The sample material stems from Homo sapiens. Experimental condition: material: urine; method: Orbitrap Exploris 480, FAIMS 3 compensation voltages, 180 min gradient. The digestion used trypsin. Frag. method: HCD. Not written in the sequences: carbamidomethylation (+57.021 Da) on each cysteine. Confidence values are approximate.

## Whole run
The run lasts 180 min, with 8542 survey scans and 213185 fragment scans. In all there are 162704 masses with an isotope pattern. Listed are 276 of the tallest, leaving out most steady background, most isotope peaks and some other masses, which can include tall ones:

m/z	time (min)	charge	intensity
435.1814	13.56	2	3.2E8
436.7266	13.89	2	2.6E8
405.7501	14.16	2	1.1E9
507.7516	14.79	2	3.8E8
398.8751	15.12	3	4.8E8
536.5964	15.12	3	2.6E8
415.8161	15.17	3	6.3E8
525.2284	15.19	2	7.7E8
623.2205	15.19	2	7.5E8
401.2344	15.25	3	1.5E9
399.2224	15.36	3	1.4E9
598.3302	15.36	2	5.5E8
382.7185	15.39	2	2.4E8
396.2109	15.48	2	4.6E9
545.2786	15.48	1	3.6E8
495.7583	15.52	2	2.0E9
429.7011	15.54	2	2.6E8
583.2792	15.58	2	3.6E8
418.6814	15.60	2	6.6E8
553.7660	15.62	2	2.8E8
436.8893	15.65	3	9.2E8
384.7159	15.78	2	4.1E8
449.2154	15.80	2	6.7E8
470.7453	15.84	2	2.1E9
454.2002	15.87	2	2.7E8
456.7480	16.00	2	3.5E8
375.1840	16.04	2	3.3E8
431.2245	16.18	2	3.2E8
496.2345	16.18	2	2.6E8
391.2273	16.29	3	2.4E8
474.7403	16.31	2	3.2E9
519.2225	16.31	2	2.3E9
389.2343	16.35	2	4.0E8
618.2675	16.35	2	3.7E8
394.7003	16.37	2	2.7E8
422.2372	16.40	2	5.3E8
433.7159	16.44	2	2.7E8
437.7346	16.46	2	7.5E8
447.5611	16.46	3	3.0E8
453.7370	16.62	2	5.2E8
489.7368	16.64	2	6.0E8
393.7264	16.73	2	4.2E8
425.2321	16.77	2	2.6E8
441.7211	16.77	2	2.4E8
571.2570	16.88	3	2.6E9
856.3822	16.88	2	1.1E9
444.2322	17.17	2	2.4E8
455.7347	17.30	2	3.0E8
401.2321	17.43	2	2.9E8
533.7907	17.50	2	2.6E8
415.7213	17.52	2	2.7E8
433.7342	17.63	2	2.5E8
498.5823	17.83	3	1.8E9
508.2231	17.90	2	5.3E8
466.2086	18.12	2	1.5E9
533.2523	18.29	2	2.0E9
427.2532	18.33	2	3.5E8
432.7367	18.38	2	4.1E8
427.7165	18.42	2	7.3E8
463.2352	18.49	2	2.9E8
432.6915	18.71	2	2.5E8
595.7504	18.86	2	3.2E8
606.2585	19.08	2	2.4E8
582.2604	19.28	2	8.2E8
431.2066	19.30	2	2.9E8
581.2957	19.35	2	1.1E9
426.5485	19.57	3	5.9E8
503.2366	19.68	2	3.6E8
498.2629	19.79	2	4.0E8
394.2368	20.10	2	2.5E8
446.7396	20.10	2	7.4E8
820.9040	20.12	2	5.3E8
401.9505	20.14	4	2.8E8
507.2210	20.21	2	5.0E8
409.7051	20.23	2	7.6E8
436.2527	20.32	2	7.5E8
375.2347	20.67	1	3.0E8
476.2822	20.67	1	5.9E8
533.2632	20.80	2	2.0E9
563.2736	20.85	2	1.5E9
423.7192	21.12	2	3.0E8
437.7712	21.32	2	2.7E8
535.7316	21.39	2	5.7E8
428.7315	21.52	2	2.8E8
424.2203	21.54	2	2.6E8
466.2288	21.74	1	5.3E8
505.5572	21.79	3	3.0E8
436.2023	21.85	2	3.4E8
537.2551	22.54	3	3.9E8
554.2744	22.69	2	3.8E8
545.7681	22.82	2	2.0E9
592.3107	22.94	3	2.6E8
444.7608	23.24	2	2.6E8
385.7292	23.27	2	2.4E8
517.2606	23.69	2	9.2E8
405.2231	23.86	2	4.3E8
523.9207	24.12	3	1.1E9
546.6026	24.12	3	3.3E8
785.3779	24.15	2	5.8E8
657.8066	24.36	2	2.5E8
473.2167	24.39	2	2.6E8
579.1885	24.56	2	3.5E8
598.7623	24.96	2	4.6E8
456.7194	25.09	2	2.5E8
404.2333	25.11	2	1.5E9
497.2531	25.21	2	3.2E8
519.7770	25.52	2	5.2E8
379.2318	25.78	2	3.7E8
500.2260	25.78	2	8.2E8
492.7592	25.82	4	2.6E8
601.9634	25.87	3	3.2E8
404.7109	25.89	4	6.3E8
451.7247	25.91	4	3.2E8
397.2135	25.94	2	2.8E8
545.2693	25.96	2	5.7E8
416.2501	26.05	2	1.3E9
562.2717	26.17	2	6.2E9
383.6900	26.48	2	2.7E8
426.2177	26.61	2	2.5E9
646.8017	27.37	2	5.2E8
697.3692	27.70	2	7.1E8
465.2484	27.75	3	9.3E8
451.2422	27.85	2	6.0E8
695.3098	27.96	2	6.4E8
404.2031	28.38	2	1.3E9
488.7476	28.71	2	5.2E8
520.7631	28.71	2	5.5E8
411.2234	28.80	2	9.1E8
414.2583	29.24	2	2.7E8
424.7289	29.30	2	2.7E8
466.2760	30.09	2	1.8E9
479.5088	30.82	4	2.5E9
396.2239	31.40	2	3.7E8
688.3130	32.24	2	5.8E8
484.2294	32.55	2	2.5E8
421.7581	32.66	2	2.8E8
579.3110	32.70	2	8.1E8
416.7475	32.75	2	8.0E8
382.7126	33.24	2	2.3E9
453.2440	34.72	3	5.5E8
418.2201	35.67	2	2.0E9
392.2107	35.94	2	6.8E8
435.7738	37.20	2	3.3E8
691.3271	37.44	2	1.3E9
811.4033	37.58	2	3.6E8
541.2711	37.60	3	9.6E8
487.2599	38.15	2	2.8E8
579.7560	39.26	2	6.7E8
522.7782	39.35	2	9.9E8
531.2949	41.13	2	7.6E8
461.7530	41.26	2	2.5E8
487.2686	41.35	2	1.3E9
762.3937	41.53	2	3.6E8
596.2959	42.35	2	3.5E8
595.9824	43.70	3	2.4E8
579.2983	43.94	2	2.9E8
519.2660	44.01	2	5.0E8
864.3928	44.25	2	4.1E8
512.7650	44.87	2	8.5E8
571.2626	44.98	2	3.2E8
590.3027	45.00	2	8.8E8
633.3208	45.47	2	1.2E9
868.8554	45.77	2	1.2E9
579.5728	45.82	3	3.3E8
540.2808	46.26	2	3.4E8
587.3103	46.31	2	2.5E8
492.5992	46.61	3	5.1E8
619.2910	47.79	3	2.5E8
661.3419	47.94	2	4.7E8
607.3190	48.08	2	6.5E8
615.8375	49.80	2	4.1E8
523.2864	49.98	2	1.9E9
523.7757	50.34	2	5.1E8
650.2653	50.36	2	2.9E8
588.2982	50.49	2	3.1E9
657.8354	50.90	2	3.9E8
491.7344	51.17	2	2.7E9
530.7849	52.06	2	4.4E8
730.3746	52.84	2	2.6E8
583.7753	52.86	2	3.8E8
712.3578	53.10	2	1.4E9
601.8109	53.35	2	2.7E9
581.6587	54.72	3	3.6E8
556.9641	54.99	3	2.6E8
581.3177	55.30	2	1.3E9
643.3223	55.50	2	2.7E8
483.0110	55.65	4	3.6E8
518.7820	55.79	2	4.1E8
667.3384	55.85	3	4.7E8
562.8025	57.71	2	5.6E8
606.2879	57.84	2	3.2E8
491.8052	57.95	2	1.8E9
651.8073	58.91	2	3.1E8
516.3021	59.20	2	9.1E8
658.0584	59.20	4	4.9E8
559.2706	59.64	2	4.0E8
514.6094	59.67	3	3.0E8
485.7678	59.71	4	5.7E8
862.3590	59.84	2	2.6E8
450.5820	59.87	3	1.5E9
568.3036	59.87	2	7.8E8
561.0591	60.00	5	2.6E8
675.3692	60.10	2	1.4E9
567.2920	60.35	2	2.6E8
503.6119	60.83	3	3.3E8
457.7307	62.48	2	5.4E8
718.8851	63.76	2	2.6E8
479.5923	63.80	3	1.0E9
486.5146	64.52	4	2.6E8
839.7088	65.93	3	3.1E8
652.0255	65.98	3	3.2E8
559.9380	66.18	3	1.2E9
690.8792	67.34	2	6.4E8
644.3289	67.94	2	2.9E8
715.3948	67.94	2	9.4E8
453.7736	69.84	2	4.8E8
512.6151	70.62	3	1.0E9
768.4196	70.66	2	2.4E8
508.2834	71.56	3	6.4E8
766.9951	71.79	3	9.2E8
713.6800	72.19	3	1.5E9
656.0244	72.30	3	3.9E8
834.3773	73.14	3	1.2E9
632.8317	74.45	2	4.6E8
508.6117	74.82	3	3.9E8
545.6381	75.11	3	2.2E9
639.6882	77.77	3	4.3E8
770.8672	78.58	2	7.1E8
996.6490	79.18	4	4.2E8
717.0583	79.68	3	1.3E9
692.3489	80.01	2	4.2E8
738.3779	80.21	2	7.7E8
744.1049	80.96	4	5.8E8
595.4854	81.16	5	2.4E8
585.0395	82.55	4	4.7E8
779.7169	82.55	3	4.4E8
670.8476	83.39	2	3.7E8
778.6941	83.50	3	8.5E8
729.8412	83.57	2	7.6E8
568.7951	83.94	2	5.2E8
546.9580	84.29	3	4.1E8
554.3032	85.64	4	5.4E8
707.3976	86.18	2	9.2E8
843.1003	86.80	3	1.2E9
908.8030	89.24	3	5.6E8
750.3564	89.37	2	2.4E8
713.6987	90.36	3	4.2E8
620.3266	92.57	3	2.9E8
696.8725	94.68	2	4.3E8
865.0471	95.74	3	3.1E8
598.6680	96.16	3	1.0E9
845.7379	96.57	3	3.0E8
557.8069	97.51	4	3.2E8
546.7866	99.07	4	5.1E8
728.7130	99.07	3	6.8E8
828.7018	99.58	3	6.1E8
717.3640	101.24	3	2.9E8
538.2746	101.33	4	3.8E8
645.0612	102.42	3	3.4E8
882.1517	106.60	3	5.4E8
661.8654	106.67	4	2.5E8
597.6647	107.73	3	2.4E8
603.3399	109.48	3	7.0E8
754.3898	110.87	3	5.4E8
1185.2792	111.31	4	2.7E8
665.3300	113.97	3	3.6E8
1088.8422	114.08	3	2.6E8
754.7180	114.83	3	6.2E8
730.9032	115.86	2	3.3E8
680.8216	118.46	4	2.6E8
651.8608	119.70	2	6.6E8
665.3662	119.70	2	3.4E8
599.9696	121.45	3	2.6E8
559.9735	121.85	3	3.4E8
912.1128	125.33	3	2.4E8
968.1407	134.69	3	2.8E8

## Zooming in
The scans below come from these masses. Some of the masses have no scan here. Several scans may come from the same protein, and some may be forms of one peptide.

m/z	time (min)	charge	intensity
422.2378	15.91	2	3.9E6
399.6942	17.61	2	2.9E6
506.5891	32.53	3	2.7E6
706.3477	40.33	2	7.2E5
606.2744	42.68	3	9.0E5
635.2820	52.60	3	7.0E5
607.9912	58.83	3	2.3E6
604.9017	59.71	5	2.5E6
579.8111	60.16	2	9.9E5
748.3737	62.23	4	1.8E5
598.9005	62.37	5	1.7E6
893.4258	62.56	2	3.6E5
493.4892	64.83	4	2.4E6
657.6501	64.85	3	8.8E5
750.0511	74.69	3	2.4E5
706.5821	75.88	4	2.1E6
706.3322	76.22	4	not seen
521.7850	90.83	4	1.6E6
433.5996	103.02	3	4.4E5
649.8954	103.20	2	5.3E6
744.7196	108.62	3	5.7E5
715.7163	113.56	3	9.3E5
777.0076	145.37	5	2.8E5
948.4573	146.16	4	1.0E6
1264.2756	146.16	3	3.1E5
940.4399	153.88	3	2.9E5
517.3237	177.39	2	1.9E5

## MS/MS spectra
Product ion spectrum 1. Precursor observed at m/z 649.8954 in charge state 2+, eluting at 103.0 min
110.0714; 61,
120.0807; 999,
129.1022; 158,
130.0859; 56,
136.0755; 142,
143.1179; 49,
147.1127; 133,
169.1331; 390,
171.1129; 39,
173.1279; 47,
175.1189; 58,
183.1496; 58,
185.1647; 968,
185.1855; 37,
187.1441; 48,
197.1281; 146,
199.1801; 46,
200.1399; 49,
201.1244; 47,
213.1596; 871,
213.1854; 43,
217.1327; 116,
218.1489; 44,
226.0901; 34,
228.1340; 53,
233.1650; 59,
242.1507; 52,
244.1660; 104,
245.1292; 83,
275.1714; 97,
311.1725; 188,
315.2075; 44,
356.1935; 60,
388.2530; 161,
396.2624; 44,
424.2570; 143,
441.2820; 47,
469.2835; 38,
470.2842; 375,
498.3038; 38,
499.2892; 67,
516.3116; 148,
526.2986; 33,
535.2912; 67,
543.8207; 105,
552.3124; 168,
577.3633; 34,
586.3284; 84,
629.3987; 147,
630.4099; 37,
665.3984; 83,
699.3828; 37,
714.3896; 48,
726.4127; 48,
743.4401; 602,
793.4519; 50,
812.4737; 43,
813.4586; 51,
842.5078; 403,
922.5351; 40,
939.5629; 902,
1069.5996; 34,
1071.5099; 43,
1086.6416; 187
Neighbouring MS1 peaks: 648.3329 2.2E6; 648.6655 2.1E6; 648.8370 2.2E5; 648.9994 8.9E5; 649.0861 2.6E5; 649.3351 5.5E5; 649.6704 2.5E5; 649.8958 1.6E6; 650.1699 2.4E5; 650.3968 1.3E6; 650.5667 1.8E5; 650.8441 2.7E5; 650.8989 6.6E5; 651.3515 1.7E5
Assigned peaks:
m/z 147.11: y1 +K
m/z 218.15: y2 +A
m/z 275.17: y3 +G
m/z 388.25: y4 +L
m/z 516.31: y5 +Q
m/z 629.40: y6 +L
m/z 743.44: y7 +N
m/z 842.51: y8 +V
m/z 939.56: y9 +P
m/z 470.28: y9 2+
m/z 543.82: y10 2+ +F
m/z 213.16: b2 +VL
m/z 129.10: y1-H2O
m/z 130.09: y1-NH3
m/z 200.14: y2-H2O
m/z 201.12: y2-NH3
m/z 499.29: y5-NH3
m/z 726.41: y7-NH3
m/z 922.54: y9-NH3
m/z 1069.60: y10-NH3
m/z 185.16: a2
m/z 143.12: int LG-CO
m/z 169.13: int PV-CO
m/z 171.11: int LG
m/z 197.13: int PV
m/z 217.13: int FP-CO
m/z 228.13: int NL
m/z 242.15: int LQ
m/z 245.13: int FP
m/z 311.17: int PVN
m/z 356.19: int NLQ
m/z 424.26: int PVNL
m/z 552.31: int PVNLQ
m/z 665.40: int PVNLQL
m/z 120.08: Imm-F
Leading candidate: VLFPVNLQLGAK
Confidence in the match: firm

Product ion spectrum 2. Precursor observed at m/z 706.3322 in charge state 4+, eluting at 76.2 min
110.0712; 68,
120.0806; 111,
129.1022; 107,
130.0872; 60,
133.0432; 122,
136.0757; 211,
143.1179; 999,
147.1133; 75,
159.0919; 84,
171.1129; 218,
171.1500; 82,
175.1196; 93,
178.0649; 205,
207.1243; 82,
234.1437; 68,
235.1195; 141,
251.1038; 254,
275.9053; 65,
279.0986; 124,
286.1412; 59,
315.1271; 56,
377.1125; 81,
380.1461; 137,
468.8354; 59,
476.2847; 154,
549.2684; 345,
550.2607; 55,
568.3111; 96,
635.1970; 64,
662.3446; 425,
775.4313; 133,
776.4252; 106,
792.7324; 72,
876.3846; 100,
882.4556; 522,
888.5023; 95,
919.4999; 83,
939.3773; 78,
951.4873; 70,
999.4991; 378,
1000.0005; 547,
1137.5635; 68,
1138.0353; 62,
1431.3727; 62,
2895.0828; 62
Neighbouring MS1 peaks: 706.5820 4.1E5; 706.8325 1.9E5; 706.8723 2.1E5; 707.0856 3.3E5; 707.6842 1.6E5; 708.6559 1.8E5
Assigned peaks:
m/z 175.12: y1 +R
m/z 476.28: y4 +STI
m/z 662.34: y6 +GE
m/z 775.43: y7 +I
m/z 888.50: y8 +L
m/z 776.43: y14 2+
m/z 882.46: y16 2+ +PD
m/z 999.50: y18 2+ +PH
m/z 171.11: b2 +AV
m/z 286.14: b3 +N[+0.9840]
m/z 550.26: b5 +YT
m/z 143.12: a2
m/z 207.12: int PH-CO
m/z 235.12: int PH
m/z 251.10: int N[+0.9840]Y-CO
m/z 279.10: int N[+0.9840]Y
m/z 377.11: int TCD
m/z 380.15: int N[+0.9840]YT
m/z 110.07: Imm-H
m/z 120.08: Imm-F
m/z 133.04: Imm-C(cam)
m/z 136.08: Imm-Y
m/z 1000.00: y18 2+ isotope
Leading candidate: AVN[+0.9840]YTCDPHPDRGTSFDLIGESTIR
Confidence in the match: good

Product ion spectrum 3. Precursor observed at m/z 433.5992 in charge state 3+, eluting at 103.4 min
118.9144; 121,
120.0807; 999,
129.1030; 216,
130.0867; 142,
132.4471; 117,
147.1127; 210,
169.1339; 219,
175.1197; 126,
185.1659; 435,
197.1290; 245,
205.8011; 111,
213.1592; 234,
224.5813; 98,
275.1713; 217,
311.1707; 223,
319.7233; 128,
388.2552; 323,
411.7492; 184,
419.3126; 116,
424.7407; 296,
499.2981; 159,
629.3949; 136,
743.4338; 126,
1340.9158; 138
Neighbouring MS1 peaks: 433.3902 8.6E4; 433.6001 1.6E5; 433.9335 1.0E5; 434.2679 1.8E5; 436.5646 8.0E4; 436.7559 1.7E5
Same neutral mass as scan 1, in a different charge state and at about the same time. Shared peaks include scan 1's b2, y1, y3, y4, y6 and y7.
Assigned peaks:
m/z 147.11: y1 +K
m/z 275.17: y3 +GA
m/z 388.26: y4 +L
m/z 629.39: y6 +LQ
m/z 743.43: y7 +N
m/z 213.16: b2 +VL
m/z 129.10: y1-H2O
m/z 130.09: y1-NH3
m/z 185.17: a2
m/z 169.13: int PV-CO
m/z 197.13: int PV
m/z 311.17: int PVN
m/z 120.08: Imm-F
Leading candidate: VLFPVNLQLGAK
Confidence in the match: firm

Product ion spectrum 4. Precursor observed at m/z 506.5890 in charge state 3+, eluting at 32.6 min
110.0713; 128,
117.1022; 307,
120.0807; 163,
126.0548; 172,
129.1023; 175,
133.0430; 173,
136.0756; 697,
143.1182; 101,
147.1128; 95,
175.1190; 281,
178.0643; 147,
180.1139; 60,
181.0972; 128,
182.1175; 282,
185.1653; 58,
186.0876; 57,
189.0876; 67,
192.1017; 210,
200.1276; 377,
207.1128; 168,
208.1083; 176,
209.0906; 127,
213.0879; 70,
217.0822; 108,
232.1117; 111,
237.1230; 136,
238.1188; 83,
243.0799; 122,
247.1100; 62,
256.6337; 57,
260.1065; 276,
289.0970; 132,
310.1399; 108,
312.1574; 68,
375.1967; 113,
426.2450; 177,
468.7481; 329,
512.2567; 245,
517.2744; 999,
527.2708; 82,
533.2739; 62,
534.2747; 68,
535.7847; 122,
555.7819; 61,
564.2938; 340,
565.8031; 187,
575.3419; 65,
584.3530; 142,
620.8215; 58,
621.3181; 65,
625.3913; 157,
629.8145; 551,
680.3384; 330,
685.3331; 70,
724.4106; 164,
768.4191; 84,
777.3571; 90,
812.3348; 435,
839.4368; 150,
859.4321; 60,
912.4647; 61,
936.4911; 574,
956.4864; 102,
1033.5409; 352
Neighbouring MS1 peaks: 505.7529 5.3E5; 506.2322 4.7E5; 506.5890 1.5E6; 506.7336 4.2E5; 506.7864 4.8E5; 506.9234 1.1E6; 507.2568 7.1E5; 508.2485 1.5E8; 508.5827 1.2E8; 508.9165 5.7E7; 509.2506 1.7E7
Assigned peaks:
m/z 175.12: y1 +R
m/z 375.20: y3 +AE
m/z 512.26: y4 +H
m/z 256.63: y4 2+
m/z 724.41: y6 +VL
m/z 839.44: y7 +D
m/z 936.49: y8 +P
m/z 468.75: y8 2+
m/z 1033.54: y9 +P
m/z 517.27: y9 2+
m/z 565.80: y10 2+ +P
m/z 260.11: b2 +VC
m/z 620.82: y11-H2O 2+
m/z 621.32: y11-NH3 2+
m/z 232.11: a2
m/z 310.14: int PPD
m/z 312.16: int PDV
m/z 110.07: Imm-H
m/z 133.04: Imm-C(cam)
Leading candidate: VCQPPPDVLHAER
Confidence in the match: firm

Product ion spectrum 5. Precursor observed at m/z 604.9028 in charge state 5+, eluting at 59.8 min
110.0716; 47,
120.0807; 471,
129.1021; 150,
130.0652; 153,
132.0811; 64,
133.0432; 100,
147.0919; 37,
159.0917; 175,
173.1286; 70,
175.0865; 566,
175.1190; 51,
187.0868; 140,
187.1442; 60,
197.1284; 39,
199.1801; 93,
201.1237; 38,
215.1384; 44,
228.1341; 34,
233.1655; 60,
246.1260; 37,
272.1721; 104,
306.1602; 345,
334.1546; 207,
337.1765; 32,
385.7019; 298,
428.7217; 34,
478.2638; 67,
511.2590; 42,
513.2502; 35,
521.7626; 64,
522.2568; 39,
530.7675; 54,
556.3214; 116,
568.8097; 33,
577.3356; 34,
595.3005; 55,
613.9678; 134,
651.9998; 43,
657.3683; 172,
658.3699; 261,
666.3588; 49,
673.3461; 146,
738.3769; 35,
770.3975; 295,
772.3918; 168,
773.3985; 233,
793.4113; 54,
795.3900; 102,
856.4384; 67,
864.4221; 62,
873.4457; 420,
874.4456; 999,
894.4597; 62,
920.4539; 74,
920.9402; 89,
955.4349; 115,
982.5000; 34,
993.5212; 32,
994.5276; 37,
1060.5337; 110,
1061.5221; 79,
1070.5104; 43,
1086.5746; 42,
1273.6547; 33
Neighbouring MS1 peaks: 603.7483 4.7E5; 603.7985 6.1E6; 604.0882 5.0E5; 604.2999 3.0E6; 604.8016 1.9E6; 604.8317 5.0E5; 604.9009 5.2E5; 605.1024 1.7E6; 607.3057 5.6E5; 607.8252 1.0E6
Assigned peaks:
m/z 175.12: y1 +R
m/z 673.35: y5
m/z 337.18: y5 2+
m/z 770.40: y6 +P
m/z 385.70: y6 2+
m/z 1086.57: y9 +STK
m/z 920.45: y16 2+
m/z 613.97: y16 3+
m/z 666.36: b7
m/z 955.43: b9 +EC
m/z 199.18: a2
m/z 110.07: Imm-H
m/z 133.04: Imm-C(cam)
m/z 159.09: Imm-W
Leading candidate: LIGHSSAECILSGNTAHWSTKPPICQR
Confidence in the match: good

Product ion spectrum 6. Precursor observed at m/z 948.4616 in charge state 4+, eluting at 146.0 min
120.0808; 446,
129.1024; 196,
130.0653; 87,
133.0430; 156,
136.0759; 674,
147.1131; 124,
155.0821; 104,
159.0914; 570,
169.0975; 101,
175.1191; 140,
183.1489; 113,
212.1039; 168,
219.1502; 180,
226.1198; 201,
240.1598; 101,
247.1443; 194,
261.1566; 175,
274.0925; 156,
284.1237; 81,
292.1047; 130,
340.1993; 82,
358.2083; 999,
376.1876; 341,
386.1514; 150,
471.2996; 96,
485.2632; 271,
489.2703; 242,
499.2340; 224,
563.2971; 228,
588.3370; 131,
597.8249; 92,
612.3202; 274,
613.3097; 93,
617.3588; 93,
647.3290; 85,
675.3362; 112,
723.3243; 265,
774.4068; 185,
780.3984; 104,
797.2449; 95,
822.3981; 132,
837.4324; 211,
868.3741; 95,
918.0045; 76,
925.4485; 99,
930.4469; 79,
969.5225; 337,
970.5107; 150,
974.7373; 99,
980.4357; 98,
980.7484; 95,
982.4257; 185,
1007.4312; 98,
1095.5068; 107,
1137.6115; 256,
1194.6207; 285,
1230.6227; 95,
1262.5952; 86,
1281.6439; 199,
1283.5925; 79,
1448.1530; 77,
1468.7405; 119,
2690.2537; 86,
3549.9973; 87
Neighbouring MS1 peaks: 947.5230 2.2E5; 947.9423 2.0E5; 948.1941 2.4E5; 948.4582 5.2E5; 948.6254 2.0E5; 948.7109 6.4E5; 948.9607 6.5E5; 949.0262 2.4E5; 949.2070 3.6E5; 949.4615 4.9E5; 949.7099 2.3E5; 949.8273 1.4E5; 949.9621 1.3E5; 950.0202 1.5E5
Assigned peaks:
m/z 147.11: y1 +K
m/z 261.16: y2 +N
m/z 358.21: y3 +P
m/z 471.30: y4 +I
m/z 969.52: y8
m/z 485.26: y8 2+
m/z 1137.61: y10 +PA
m/z 1194.62: y11 +G
m/z 597.82: y11 2+
m/z 1281.64: y12 +S
m/z 247.14: b2 +VF
m/z 376.19: b3 +E
m/z 489.27: b4 +L
m/z 588.34: b5 +V
m/z 774.41: b7 +GE
m/z 129.10: y1-H2O
m/z 340.20: y3-H2O
m/z 219.15: a2
m/z 155.08: int GP
m/z 169.10: int PA
m/z 212.10: int PN
m/z 226.12: int PQ
m/z 284.12: int GEP
m/z 386.15: int PQC
m/z 499.23: int PQCI
m/z 612.32: int PQCII
m/z 120.08: Imm-F
m/z 133.04: Imm-C(cam)
m/z 136.08: Imm-Y
m/z 159.09: Imm-W
Leading candidate: VFELVGEPSIYCTSNDDQVGIWSGPAPQCIIPNK
Confidence in the match: good

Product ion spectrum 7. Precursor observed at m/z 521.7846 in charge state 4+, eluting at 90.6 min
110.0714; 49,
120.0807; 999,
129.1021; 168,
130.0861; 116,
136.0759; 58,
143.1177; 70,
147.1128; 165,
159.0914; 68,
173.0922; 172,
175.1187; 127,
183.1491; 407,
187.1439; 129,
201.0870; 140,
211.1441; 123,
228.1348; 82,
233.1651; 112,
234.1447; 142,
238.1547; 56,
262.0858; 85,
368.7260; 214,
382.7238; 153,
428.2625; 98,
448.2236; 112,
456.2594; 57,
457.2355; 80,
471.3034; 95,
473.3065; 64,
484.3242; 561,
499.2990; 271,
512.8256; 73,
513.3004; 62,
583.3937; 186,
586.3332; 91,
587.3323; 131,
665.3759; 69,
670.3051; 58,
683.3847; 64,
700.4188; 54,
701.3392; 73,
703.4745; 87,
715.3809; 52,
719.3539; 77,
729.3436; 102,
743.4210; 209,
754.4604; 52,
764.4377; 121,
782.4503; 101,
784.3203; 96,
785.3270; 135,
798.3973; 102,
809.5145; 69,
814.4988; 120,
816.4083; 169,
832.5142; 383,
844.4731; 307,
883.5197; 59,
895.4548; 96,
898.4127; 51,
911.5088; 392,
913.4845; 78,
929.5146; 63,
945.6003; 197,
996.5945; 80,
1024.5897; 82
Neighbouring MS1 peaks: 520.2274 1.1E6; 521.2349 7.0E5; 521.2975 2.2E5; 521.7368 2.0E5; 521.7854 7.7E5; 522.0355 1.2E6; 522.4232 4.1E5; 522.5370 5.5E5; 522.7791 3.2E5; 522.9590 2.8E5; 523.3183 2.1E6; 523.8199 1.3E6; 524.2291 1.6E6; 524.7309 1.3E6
Assigned peaks: -
Leading candidate: none found

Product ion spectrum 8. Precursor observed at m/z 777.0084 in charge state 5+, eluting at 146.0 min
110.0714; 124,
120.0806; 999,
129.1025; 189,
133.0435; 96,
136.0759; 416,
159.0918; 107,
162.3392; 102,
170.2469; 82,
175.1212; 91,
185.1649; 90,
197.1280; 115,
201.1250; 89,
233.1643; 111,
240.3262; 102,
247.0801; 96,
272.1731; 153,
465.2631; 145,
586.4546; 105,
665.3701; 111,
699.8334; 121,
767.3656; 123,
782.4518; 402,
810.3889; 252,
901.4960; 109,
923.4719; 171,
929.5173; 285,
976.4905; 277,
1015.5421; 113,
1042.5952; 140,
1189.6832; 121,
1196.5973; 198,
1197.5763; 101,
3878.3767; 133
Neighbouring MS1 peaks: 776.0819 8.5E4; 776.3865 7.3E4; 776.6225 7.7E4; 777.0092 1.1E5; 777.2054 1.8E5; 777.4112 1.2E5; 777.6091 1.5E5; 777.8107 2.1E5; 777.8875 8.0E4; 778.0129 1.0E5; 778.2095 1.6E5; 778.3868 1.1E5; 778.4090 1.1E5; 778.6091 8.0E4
Assigned peaks:
m/z 175.12: y1 +R
m/z 272.17: y2 +P
m/z 810.39: y6
m/z 923.47: y7 +L
m/z 1196.60: y9 +CL
m/z 782.45: b8
m/z 929.52: b9 +F
m/z 465.26: b9 2+
m/z 1042.60: b10 +I
m/z 1189.68: b11 +F
m/z 1197.58: y21-NH3 2+
m/z 665.37: b7-H2O
m/z 201.13: int TV
m/z 120.08: Imm-F
m/z 133.04: Imm-C(cam)
m/z 136.08: Imm-Y
Leading candidate: RTVAAPSVFIFPPSDEQLKSGTASVVCLLNNFYPR
Confidence in the match: good

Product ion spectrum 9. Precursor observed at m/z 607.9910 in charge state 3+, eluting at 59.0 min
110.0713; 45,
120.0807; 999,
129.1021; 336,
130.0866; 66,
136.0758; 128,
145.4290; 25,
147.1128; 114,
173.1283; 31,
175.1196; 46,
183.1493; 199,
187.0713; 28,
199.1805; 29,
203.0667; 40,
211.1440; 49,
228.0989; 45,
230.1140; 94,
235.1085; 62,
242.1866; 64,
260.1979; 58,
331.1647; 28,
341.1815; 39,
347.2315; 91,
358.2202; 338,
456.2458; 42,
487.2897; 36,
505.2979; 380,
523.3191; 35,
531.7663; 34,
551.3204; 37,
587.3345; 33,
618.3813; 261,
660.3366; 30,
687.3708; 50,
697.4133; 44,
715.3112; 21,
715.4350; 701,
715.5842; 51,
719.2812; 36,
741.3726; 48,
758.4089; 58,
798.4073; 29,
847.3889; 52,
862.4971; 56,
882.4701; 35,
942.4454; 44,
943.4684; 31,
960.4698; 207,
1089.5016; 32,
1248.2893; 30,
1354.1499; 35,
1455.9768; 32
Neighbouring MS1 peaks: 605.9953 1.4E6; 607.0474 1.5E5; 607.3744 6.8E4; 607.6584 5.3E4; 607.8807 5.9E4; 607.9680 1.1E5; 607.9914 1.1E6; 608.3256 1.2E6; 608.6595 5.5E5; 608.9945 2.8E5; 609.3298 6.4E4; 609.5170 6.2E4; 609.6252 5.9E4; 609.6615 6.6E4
Assigned peaks:
m/z 147.11: y1 +K
m/z 260.20: y2 +L
m/z 347.23: y3 +S
m/z 505.30: y5 +GT
m/z 618.38: y6 +I
m/z 715.44: y7 +P
m/z 358.22: y7 2+
m/z 862.50: y8 +F
m/z 242.19: b2 +LK
m/z 687.37: b6
m/z 758.41: b7 +A
m/z 960.47: b9 +SD
m/z 129.10: y1-H2O
m/z 130.09: y1-NH3
m/z 487.29: y5-H2O
m/z 697.41: y7-H2O
m/z 741.37: b7-NH3
m/z 942.45: b9-H2O
m/z 1089.50: b10-H2O
m/z 183.15: int PI-CO
m/z 187.07: int N[+0.9840]A
m/z 203.07: int SD
m/z 211.14: int PI
m/z 230.11: int TQ
m/z 456.25: int PIGTS
m/z 120.08: Imm-F
Leading candidate: LKTQTN[+0.9840]ASDFPIGTSLK
Confidence in the match: fair
Competing matches: LKTQ[+0.9840]TNASDFPIGTSLK (speculative)
Too few site-determining ions to place the modification firmly.

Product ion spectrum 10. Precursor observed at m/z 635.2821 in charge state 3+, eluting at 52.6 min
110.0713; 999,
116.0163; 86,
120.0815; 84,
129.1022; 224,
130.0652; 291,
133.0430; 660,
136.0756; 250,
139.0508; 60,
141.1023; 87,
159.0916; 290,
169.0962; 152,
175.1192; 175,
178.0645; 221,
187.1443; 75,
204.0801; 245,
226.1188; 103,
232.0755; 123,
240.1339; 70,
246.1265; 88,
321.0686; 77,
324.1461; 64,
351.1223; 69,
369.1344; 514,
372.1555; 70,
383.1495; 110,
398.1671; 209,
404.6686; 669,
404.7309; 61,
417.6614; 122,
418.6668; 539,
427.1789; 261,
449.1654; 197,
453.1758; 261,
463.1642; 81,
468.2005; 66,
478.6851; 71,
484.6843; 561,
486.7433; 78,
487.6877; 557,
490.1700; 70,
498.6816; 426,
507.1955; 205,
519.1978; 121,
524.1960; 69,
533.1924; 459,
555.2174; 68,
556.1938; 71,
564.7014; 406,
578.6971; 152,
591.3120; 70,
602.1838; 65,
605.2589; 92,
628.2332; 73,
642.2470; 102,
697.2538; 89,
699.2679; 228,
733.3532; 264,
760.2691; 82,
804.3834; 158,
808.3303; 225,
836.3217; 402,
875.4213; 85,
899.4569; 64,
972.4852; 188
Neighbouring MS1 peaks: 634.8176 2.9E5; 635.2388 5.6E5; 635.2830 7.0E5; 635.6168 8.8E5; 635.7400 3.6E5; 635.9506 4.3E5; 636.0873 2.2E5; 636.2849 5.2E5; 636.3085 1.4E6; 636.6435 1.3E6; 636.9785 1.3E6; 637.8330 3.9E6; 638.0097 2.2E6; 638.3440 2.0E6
Assigned peaks:
m/z 733.35: y6
m/z 804.38: y7 +A
m/z 875.42: y8 +A
m/z 972.49: y9 +P
m/z 486.74: y9 2+
m/z 129.10: y1-H2O
m/z 133.04: a1
m/z 159.09: Imm-W
Leading candidate: CTPQGDWSPAAPTCEVK
Confidence in the match: good

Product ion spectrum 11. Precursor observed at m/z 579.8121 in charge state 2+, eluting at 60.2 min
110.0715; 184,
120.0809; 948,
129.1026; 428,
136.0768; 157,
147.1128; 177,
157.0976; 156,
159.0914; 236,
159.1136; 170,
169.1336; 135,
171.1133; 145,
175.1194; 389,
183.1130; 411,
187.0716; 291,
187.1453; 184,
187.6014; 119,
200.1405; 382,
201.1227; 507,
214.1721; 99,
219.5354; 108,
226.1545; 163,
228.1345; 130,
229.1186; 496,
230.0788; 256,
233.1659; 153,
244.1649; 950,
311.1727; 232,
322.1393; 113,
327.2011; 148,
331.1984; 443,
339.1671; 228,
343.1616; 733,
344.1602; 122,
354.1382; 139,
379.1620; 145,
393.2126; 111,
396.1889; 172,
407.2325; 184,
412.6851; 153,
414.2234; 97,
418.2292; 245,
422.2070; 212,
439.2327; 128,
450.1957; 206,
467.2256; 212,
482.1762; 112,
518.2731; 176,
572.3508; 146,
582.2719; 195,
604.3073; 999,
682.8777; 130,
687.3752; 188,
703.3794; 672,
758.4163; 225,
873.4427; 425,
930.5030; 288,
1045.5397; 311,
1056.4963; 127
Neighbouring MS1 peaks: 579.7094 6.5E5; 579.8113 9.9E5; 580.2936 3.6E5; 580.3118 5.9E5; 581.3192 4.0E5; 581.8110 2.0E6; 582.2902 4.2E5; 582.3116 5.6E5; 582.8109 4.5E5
Assigned peaks:
m/z 147.11: y1 +K
m/z 244.16: y2 +P
m/z 331.20: y3 +S
m/z 418.23: y4 +S
m/z 604.31: y5 +W
m/z 703.38: y6 +V
m/z 930.50: y8 +NL
m/z 1045.54: y9 +D
m/z 229.12: b2 +LD
m/z 343.16: b3 +N
m/z 129.10: y1-H2O
m/z 226.15: y2-H2O
m/z 201.12: a2
m/z 327.20: int NLV
m/z 159.09: Imm-W
Leading candidate: LDNLVWSSPK
Confidence in the match: firm

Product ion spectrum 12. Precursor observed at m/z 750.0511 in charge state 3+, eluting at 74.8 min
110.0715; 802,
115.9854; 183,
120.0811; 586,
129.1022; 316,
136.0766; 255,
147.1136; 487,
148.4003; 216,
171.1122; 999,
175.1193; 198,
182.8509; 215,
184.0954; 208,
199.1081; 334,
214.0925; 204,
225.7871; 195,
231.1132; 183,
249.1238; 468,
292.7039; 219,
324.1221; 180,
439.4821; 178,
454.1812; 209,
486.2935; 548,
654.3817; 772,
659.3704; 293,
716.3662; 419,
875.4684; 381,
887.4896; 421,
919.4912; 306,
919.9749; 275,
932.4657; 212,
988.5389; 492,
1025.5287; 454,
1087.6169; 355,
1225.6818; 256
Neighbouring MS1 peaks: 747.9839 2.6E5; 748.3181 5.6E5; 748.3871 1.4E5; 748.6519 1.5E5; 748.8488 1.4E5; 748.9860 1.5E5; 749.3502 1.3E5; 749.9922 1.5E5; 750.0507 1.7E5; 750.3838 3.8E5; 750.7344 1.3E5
Assigned peaks:
m/z 175.12: y1 +R
m/z 875.47: y8
m/z 988.54: y9 +I
m/z 1087.62: y10 +V
m/z 919.49: y17 2+
m/z 1025.53: y19 2+ +PD
m/z 716.37: y20 3+ +P
m/z 199.11: b2 +TP
m/z 887.49: y17-CH4SO 2+
m/z 171.11: a2
m/z 110.07: Imm-H
Leading candidate: TPPDPVNGM[+15.9949]VHVITDIQVGSR
Confidence in the match: good

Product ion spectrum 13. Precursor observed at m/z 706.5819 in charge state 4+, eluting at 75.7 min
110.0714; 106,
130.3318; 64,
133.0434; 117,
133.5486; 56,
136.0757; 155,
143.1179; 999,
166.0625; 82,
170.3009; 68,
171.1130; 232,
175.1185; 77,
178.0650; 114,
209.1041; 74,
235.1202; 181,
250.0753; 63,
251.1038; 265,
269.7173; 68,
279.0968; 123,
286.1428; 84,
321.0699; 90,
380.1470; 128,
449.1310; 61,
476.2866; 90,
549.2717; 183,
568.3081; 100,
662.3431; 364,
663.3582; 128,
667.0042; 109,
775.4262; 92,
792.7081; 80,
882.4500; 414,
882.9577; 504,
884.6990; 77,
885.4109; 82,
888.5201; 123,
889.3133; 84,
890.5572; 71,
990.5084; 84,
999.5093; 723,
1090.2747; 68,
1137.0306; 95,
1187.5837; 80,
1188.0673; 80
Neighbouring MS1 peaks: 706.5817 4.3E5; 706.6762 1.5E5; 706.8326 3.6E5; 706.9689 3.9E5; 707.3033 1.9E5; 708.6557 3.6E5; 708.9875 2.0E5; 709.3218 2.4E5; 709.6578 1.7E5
Assigned peaks:
m/z 175.12: y1 +R
m/z 476.29: y4 +STI
m/z 662.34: y6 +GE
m/z 775.43: y7 +I
m/z 888.52: y8 +L
m/z 882.45: y16 2+
m/z 999.51: y18 2+ +PH
m/z 1137.03: y20 2+ +CD
m/z 171.11: b2 +AV
m/z 286.14: b3 +N[+0.9840]
m/z 990.51: y18-H2O 2+
m/z 143.12: a2
m/z 235.12: int PH
m/z 251.10: int N[+0.9840]Y-CO
m/z 279.10: int N[+0.9840]Y
m/z 380.15: int N[+0.9840]YT
m/z 110.07: Imm-H
m/z 133.04: Imm-C(cam)
m/z 136.08: Imm-Y
m/z 882.96: y16 2+ isotope
Leading candidate: AVN[+0.9840]YTCDPHPDRGTSFDLIGESTIR isolated at M+1
Confidence in the match: good

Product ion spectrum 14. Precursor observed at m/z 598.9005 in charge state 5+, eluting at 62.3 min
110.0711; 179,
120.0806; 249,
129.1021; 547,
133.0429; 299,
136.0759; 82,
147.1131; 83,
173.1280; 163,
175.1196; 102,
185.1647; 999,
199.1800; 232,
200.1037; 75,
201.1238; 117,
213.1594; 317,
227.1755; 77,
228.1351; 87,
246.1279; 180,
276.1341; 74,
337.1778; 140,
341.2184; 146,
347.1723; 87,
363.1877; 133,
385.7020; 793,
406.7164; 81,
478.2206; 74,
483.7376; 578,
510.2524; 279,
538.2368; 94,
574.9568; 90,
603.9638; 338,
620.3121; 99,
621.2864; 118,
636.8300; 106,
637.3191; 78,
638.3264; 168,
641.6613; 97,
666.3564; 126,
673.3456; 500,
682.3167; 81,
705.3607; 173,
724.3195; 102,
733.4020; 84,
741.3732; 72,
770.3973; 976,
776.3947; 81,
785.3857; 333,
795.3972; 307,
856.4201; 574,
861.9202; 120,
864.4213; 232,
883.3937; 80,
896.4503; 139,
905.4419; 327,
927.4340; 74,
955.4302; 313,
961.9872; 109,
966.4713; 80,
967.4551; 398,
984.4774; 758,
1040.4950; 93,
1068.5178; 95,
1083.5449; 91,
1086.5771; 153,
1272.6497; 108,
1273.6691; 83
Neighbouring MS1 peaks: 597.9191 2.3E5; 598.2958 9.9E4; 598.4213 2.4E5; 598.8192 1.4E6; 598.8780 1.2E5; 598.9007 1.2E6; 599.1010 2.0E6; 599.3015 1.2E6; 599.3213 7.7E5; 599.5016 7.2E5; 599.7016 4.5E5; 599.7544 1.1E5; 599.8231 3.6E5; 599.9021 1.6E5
Assigned peaks:
m/z 175.12: y1 +R
m/z 673.35: y5
m/z 337.18: y5 2+
m/z 770.40: y6 +P
m/z 385.70: y6 2+
m/z 1086.58: y9 +STK
m/z 1272.65: y10 +W
m/z 636.83: y10 2+
m/z 705.36: y11 2+ +H
m/z 776.39: y13 2+ +AA
m/z 861.92: y15 2+ +GN
m/z 574.96: y15 3+
m/z 905.44: y16 2+ +S
m/z 603.96: y16 3+
m/z 961.99: y17 2+ +L
m/z 641.66: y17 3+
m/z 227.18: b2 +LI
m/z 666.36: b7
m/z 795.40: b8 +E
m/z 955.43: b9 +C
m/z 478.22: b9 2+
m/z 1068.52: b10 +I
m/z 896.45: y16-H2O 2+
m/z 199.18: a2
m/z 927.43: a9
m/z 173.13: int LS-CO
m/z 201.12: int LS
m/z 110.07: Imm-H
m/z 133.04: Imm-C(cam)
Leading candidate: LIGHSSAECILSGNAAHWSTKPPICQR
Confidence in the match: firm
Looks chimeric with: LVQAFQFTDK (2+), giving y1 147.11, b2 213.16, b3 341.22, y3 363.19, y4 510.25, y6 785.39, y7 856.42, y8 984.48, y9 1083.54

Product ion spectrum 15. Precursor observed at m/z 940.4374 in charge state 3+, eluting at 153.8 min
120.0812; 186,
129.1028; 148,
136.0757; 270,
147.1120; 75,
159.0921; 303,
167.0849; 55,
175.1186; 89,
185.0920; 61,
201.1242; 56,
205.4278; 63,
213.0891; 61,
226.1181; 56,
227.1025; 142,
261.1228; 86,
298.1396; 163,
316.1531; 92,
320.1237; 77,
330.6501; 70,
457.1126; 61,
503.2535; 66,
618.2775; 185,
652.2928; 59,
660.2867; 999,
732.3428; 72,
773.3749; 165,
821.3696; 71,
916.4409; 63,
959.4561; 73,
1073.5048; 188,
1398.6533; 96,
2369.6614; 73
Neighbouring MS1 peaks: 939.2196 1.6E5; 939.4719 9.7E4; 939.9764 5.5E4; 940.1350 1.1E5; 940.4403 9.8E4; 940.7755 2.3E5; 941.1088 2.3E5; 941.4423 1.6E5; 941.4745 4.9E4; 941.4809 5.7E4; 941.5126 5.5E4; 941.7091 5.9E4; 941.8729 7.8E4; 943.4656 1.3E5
Assigned peaks:
m/z 175.12: y1 +R
m/z 660.29: y5
m/z 330.65: y5 2+
m/z 773.37: y6 +I
m/z 959.46: y7 +W
m/z 1073.50: y8 +N
m/z 1398.65: y11 +PEV
m/z 316.15: b3 +DSL
m/z 298.14: b3-H2O
m/z 185.09: int PD-CO
m/z 201.12: int SL
m/z 213.09: int PD
m/z 227.10: int PE
m/z 261.12: int YP
m/z 503.25: int PYLE
m/z 618.28: int PYLED
m/z 652.29: int PDPEVN
m/z 136.08: Imm-Y
m/z 159.09: Imm-W
Leading candidate: DSLYPYLEDIPDPEVNWIPCNNR
Confidence in the match: good

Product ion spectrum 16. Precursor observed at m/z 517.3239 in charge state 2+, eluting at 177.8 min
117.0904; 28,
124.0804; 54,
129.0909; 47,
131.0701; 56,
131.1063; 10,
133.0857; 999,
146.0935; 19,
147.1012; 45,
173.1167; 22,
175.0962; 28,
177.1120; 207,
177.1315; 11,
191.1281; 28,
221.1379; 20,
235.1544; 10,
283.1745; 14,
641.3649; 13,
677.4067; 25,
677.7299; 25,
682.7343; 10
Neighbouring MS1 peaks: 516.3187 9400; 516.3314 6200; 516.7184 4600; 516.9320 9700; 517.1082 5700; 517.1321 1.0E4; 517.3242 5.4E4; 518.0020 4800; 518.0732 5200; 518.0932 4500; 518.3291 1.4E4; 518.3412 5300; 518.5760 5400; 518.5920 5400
Assigned peaks:
m/z 677.41: b6
Leading candidate: YSKIKGIPK
Confidence in the match: tentative

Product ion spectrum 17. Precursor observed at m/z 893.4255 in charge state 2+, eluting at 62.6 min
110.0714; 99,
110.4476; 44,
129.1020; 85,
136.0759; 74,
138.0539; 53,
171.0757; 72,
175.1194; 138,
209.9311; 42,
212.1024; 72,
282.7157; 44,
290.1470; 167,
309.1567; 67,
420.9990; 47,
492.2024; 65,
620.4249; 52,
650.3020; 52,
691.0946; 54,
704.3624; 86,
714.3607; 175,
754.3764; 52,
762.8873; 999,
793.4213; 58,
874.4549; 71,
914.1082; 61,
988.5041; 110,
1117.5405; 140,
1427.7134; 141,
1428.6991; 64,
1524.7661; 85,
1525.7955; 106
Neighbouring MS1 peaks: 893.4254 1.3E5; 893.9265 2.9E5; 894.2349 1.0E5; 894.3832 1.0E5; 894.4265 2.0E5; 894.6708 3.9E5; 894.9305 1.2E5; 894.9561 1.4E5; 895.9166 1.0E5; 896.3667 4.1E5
Assigned peaks:
m/z 175.12: y1 +R
m/z 290.15: y2 +N[+0.9840]
m/z 492.20: y4 +SD
m/z 704.36: y6 +LV
m/z 874.45: y8 +GI
m/z 988.50: y9 +N
m/z 1117.54: y10 +E
m/z 1427.71: y13 +PNV
m/z 714.36: y13 2+
m/z 1524.77: y14 +P
m/z 762.89: y14 2+
m/z 754.38: y14-NH3 2+
m/z 212.10: int PN
m/z 309.16: int PPN
Leading candidate: CTPPNVENGILVSDN[+0.9840]R
Confidence in the match: firm

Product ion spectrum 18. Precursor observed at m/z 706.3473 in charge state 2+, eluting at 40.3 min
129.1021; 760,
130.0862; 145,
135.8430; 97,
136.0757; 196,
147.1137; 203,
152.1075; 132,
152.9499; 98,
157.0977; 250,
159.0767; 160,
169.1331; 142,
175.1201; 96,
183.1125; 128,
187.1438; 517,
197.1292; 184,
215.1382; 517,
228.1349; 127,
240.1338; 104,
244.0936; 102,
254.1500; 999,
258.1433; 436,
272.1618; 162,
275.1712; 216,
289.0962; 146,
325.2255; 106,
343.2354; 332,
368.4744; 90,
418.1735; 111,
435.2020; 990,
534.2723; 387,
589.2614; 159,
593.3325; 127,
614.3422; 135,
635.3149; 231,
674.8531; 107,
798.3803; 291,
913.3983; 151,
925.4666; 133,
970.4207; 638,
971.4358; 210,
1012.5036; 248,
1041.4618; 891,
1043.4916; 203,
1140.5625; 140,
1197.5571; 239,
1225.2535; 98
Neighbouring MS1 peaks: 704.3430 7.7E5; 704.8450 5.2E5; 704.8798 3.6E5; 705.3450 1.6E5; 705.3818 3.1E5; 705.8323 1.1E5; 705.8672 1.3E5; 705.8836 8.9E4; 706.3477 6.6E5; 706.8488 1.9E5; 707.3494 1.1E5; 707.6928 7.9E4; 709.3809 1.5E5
Assigned peaks:
m/z 147.11: y1 +K
m/z 275.17: y2 +Q
m/z 435.20: y3 +C
m/z 534.27: y4 +V
m/z 635.31: y5 +T
m/z 798.38: y6 +Y
m/z 913.40: y7 +N[+0.9840]
m/z 970.42: y8 +G
m/z 1041.46: y9 +A
m/z 1197.56: y11 +GV
m/z 215.14: b2 +LT
m/z 272.16: b3 +G
m/z 129.10: y1-H2O
m/z 130.09: y1-NH3
m/z 258.14: y2-NH3
m/z 418.17: y3-NH3
m/z 197.13: b2-H2O
m/z 254.15: b3-H2O
m/z 187.14: a2
m/z 157.10: int GV
m/z 159.08: int TG
m/z 228.13: int GVA
m/z 244.09: int AGN[+0.9840]
m/z 289.10: int CQ
m/z 136.08: Imm-Y
Leading candidate: LTGVAGN[+0.9840]YTVCQK
Confidence in the match: firm

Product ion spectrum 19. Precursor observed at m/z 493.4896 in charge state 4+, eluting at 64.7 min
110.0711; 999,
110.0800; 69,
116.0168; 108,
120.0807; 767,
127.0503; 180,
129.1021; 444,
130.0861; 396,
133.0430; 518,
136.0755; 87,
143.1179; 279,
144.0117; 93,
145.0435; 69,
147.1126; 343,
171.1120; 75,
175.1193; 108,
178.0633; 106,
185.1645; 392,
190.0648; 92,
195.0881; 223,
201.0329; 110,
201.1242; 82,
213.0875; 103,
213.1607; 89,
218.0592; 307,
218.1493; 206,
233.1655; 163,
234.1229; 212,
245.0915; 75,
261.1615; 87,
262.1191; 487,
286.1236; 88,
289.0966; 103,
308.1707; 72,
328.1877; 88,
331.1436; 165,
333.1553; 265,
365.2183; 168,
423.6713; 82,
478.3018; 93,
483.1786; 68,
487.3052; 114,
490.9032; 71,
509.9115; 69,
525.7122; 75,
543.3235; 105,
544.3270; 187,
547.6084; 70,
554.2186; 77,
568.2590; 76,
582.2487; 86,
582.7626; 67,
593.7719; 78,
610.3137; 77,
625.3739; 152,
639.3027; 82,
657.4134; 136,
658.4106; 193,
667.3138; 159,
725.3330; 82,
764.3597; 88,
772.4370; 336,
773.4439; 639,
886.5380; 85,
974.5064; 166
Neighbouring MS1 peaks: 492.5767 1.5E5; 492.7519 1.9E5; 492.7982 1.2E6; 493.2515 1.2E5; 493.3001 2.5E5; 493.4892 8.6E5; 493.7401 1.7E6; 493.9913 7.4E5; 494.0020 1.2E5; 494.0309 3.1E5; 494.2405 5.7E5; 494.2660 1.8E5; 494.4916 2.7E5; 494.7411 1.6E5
Assigned peaks:
m/z 147.11: y1 +K
m/z 218.15: y2 +A
m/z 365.22: y3 +F
m/z 478.30: y4 +L
m/z 625.37: y5 +F
m/z 974.51: y8 +PDH
m/z 667.31: y11 2+ +CQA
m/z 490.90: y12 3+ +H
m/z 764.36: y13 2+ +G
m/z 509.91: y13 3+
m/z 547.61: y14 3+ +L
m/z 218.06: b2 +CG
m/z 331.14: b3 +I
m/z 129.10: y1-H2O
m/z 130.09: y1-NH3
m/z 201.12: y2-NH3
m/z 133.04: a1
m/z 190.06: a2
m/z 143.12: int GI-CO
m/z 171.11: int GI
m/z 195.09: int GH
m/z 213.09: int PD
m/z 233.17: int FL-CO
m/z 261.16: int FL
m/z 289.10: int CQ
m/z 308.17: int LGH
m/z 483.18: int GHCQ
m/z 110.07: Imm-H
m/z 120.08: Imm-F
Leading candidate: CGILGHCQAPDHFLFAK
Confidence in the match: firm

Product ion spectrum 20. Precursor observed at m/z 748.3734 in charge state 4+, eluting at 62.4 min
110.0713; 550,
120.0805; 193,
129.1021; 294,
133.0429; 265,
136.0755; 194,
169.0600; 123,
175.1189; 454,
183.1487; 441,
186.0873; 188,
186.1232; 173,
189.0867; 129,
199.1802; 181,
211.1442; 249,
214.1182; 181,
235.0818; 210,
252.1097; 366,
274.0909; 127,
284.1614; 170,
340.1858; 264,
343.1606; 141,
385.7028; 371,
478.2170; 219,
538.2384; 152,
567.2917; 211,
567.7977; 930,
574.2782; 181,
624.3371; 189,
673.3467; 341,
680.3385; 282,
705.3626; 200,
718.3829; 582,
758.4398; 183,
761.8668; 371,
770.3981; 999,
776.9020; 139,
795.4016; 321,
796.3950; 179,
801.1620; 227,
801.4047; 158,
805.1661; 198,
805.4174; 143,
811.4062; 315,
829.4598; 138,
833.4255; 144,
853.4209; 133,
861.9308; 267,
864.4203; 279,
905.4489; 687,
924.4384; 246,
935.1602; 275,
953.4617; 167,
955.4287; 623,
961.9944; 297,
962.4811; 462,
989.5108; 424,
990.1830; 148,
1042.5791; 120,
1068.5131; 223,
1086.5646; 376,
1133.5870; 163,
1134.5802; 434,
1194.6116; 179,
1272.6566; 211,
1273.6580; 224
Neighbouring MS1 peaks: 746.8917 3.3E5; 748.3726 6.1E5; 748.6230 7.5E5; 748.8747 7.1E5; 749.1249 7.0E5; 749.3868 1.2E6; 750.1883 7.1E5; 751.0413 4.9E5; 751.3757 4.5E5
Same neutral mass as scan 14, in a different charge state and at about the same time. The peaks in common include scan 14's y6, y6 2+, y9, y10, y11 2+, y15 2+, y16 2+ and y17 2+.
Assigned peaks:
m/z 175.12: y1 +R
m/z 673.35: y5
m/z 770.40: y6 +P
m/z 385.70: y6 2+
m/z 1086.56: y9 +STK
m/z 1272.66: y10 +W
m/z 705.36: y11 2+ +H
m/z 833.43: y14 2+ +NAA
m/z 861.93: y15 2+ +G
m/z 905.45: y16 2+ +S
m/z 961.99: y17 2+ +L
m/z 795.40: b8
m/z 955.43: b9 +C
m/z 478.22: b9 2+
m/z 1068.51: b10 +I
m/z 853.42: y15-NH3 2+
m/z 953.46: y17-NH3 2+
m/z 199.18: a2
m/z 110.07: Imm-H
m/z 133.04: Imm-C(cam)
m/z 1273.66: y10 isotope
Leading candidate: LIGHSSAECILSGNAAHWSTKPPICQR
Confidence in the match: good

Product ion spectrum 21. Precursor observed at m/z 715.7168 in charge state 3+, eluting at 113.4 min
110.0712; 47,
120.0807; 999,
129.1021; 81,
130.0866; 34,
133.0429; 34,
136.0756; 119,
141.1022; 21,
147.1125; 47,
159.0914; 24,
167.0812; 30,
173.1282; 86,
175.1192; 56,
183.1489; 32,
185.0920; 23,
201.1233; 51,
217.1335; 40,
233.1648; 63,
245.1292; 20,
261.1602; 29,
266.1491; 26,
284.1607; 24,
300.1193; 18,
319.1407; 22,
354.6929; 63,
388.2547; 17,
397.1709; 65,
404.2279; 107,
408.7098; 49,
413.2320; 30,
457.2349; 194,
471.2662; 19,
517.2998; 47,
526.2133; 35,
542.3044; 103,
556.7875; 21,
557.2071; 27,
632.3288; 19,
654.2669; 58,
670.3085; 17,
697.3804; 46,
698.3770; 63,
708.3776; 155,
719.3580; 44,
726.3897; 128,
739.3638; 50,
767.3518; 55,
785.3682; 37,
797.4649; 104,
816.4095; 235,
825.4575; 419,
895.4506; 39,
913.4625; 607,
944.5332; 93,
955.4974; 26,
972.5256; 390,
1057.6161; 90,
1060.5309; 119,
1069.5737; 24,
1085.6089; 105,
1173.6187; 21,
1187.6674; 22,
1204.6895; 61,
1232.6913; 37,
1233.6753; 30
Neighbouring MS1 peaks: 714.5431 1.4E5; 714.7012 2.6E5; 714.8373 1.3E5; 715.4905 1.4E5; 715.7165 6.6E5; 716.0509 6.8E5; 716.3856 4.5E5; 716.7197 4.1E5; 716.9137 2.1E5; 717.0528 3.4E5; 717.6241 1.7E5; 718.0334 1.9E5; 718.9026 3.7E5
Assigned peaks:
m/z 147.11: y1 +K
m/z 388.25: y3 +QL
m/z 517.30: y4 +E
m/z 632.33: y5 +D
m/z 719.36: y6 +S
m/z 816.41: y7 +P
m/z 408.71: y7 2+
m/z 913.46: y8 +P
m/z 457.23: y8 2+
m/z 1060.53: y9 +F
m/z 1173.62: y10 +I
m/z 471.27: b4
m/z 542.30: b5 +A
m/z 726.39: b7 +PS
m/z 825.46: b8 +V
m/z 413.23: b8 2+
m/z 972.53: b9 +F
m/z 1085.61: b10 +I
m/z 129.10: y1-H2O
m/z 130.09: y1-NH3
m/z 895.45: y8-H2O
m/z 708.38: b7-H2O
m/z 354.69: b7-H2O 2+
m/z 404.23: b8-H2O 2+
m/z 955.50: b9-NH3
m/z 797.46: a8
m/z 944.53: a9
m/z 1057.62: a10
m/z 167.08: int PS-H2O
m/z 173.13: int TV-CO
m/z 185.09: int PS
m/z 201.12: int TV
m/z 217.13: int FP-CO
m/z 233.16: int FI-CO
m/z 245.13: int FP
m/z 261.16: int FI
m/z 266.15: int PSV-H2O
m/z 284.16: int PSV
m/z 300.12: int PSD
m/z 397.17: int PPSD
m/z 526.21: int PPSDE
m/z 670.31: int PSDEQL
m/z 120.08: Imm-F
Leading candidate: [+43.0058]-RTVAAPSVFIFPPSDEQLK
Confidence in the match: fair

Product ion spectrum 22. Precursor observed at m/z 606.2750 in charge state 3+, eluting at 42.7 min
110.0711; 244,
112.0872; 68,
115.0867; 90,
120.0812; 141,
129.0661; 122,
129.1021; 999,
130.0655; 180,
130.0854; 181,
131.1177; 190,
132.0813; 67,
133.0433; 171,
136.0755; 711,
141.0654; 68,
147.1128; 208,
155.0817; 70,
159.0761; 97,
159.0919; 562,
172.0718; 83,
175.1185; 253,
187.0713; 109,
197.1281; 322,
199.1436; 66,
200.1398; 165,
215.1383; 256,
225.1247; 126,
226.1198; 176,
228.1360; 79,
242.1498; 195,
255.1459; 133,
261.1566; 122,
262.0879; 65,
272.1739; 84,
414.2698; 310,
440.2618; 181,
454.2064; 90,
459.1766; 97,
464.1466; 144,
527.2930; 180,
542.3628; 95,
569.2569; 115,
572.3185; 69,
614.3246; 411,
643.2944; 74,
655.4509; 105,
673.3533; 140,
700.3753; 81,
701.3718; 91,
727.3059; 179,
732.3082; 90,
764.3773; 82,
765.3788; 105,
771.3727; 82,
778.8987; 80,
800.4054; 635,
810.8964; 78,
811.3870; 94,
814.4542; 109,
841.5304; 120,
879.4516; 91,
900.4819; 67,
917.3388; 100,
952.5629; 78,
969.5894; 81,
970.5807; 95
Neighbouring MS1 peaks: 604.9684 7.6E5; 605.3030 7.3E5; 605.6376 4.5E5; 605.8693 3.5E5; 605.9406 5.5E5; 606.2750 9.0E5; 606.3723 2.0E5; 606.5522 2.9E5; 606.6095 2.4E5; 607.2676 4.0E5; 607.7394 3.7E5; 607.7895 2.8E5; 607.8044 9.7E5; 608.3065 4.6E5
Assigned peaks:
m/z 175.12: y1 +R
m/z 272.17: y2 +P
m/z 440.26: y4 +PA
m/z 527.29: y5 +S
m/z 614.32: y6 +S
m/z 800.41: y7 +W
m/z 262.09: b2 +CT
m/z 464.15: b4 +SD
m/z 917.34: b9
m/z 255.15: y2-NH3
m/z 133.04: a1
m/z 454.21: int PQGNG
m/z 112.09: Imm-R-NH3
m/z 159.09: Imm-W
Leading candidate: CTSDPQGNGVWSSPAPR isolated at M+1
Confidence in the match: firm

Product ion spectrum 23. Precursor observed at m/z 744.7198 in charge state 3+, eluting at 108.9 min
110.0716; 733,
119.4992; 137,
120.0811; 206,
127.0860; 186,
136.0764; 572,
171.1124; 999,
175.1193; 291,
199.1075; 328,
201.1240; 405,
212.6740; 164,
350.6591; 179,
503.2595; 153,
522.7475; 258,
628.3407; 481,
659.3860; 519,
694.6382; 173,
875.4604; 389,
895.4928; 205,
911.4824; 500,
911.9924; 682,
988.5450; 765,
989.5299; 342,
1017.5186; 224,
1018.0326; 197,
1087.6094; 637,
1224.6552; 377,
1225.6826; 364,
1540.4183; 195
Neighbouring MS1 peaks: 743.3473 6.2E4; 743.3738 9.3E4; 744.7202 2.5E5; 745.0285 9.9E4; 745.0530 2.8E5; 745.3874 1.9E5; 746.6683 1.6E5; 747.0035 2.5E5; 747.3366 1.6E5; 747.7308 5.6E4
Compared with scan 12, this peptide measures about 15.99 Da lighter. Recurring here: scan 12's b2, y1, y8, y9 and y10. Moved by the same mass, divided by the ion's charge: that scan's y17 2+ to 911.48, y19 2+ to 1017.52.
Assigned peaks:
m/z 175.12: y1 +R
m/z 659.39: y6
m/z 875.46: y8 +TD
m/z 988.55: y9 +I
m/z 1087.61: y10 +V
m/z 1224.66: y11 +H
m/z 911.48: y17 2+
m/z 1017.52: y19 2+ +PD
m/z 199.11: b2 +TP
m/z 171.11: a2
m/z 110.07: Imm-H
Leading candidate: TPPDPVNGMVHVITDIQVGSR
Confidence in the match: good

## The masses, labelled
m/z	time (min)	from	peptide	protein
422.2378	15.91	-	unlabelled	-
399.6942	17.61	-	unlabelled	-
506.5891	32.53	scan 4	VCQPPPDVLHAER	CR1 (or a close relative)
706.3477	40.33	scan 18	LTGVAGN[+0.9840]YTVCQK	VNN1
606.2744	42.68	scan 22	CTSDPQGNGVWSSPAPR isolated at M+1	CR1
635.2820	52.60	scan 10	CTPQGDWSPAAPTCEVK	CR1
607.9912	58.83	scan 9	LKTQTN[+0.9840]ASDFPIGTSLK (site uncertain)	CR1
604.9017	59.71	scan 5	LIGHSSAECILSGNTAHWSTKPPICQR	CR1
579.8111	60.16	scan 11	LDNLVWSSPK	CR1
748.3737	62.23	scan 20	LIGHSSAECILSGNAAHWSTKPPICQR	CR1
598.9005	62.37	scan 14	LIGHSSAECILSGNAAHWSTKPPICQR	CR1
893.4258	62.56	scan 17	CTPPNVENGILVSDN[+0.9840]R	CR1 (or a close relative)
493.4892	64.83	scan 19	CGILGHCQAPDHFLFAK	CR1
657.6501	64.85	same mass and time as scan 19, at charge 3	CGILGHCQAPDHFLFAK	CR1
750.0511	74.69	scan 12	TPPDPVNGM[+15.9949]VHVITDIQVGSR	CR1
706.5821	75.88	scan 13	AVN[+0.9840]YTCDPHPDRGTSFDLIGESTIR isolated at M+1	CR1
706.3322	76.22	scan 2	AVN[+0.9840]YTCDPHPDRGTSFDLIGESTIR	CR1
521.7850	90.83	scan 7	unlabelled	-
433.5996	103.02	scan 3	VLFPVNLQLGAK	CR1
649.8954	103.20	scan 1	VLFPVNLQLGAK	CR1
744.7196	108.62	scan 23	TPPDPVNGMVHVITDIQVGSR	CR1
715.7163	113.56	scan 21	[+43.0058]-RTVAAPSVFIFPPSDEQLK (uncertain)	IGKC, if the peptide is right
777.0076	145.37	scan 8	RTVAAPSVFIFPPSDEQLKSGTASVVCLLNNFYPR	IGKC
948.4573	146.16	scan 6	VFELVGEPSIYCTSNDDQVGIWSGPAPQCIIPNK	CR1
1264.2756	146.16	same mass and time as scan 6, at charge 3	VFELVGEPSIYCTSNDDQVGIWSGPAPQCIIPNK	CR1
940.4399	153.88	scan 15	DSLYPYLEDIPDPEVNWIPCNNR	VNN1
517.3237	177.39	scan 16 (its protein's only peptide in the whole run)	YSKIKGIPK (uncertain)	TOP2B, if the peptide is right (rests on one peptide)

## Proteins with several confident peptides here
- Scans 1, 2, 3, 4, 5, 6, 9, 10, 11, 12, 13, 14, 17, 19, 20, 22 and 23: 13 peptides of Complement receptor type 1 (CR1, P17927). These scans cover residues 204-253, 296-308, 340-356, 370-381, 470-520, 537-546, 556-576, 587-613, 895-919 and 1037-1063 of its 2039 residues. 2 of the peptides could also come from a close relative.
- Scans 15 and 18: 2 peptides of Pantetheinase (VNN1, O95497). These scans cover residues 90-112 and 347-359 of its 513 residues.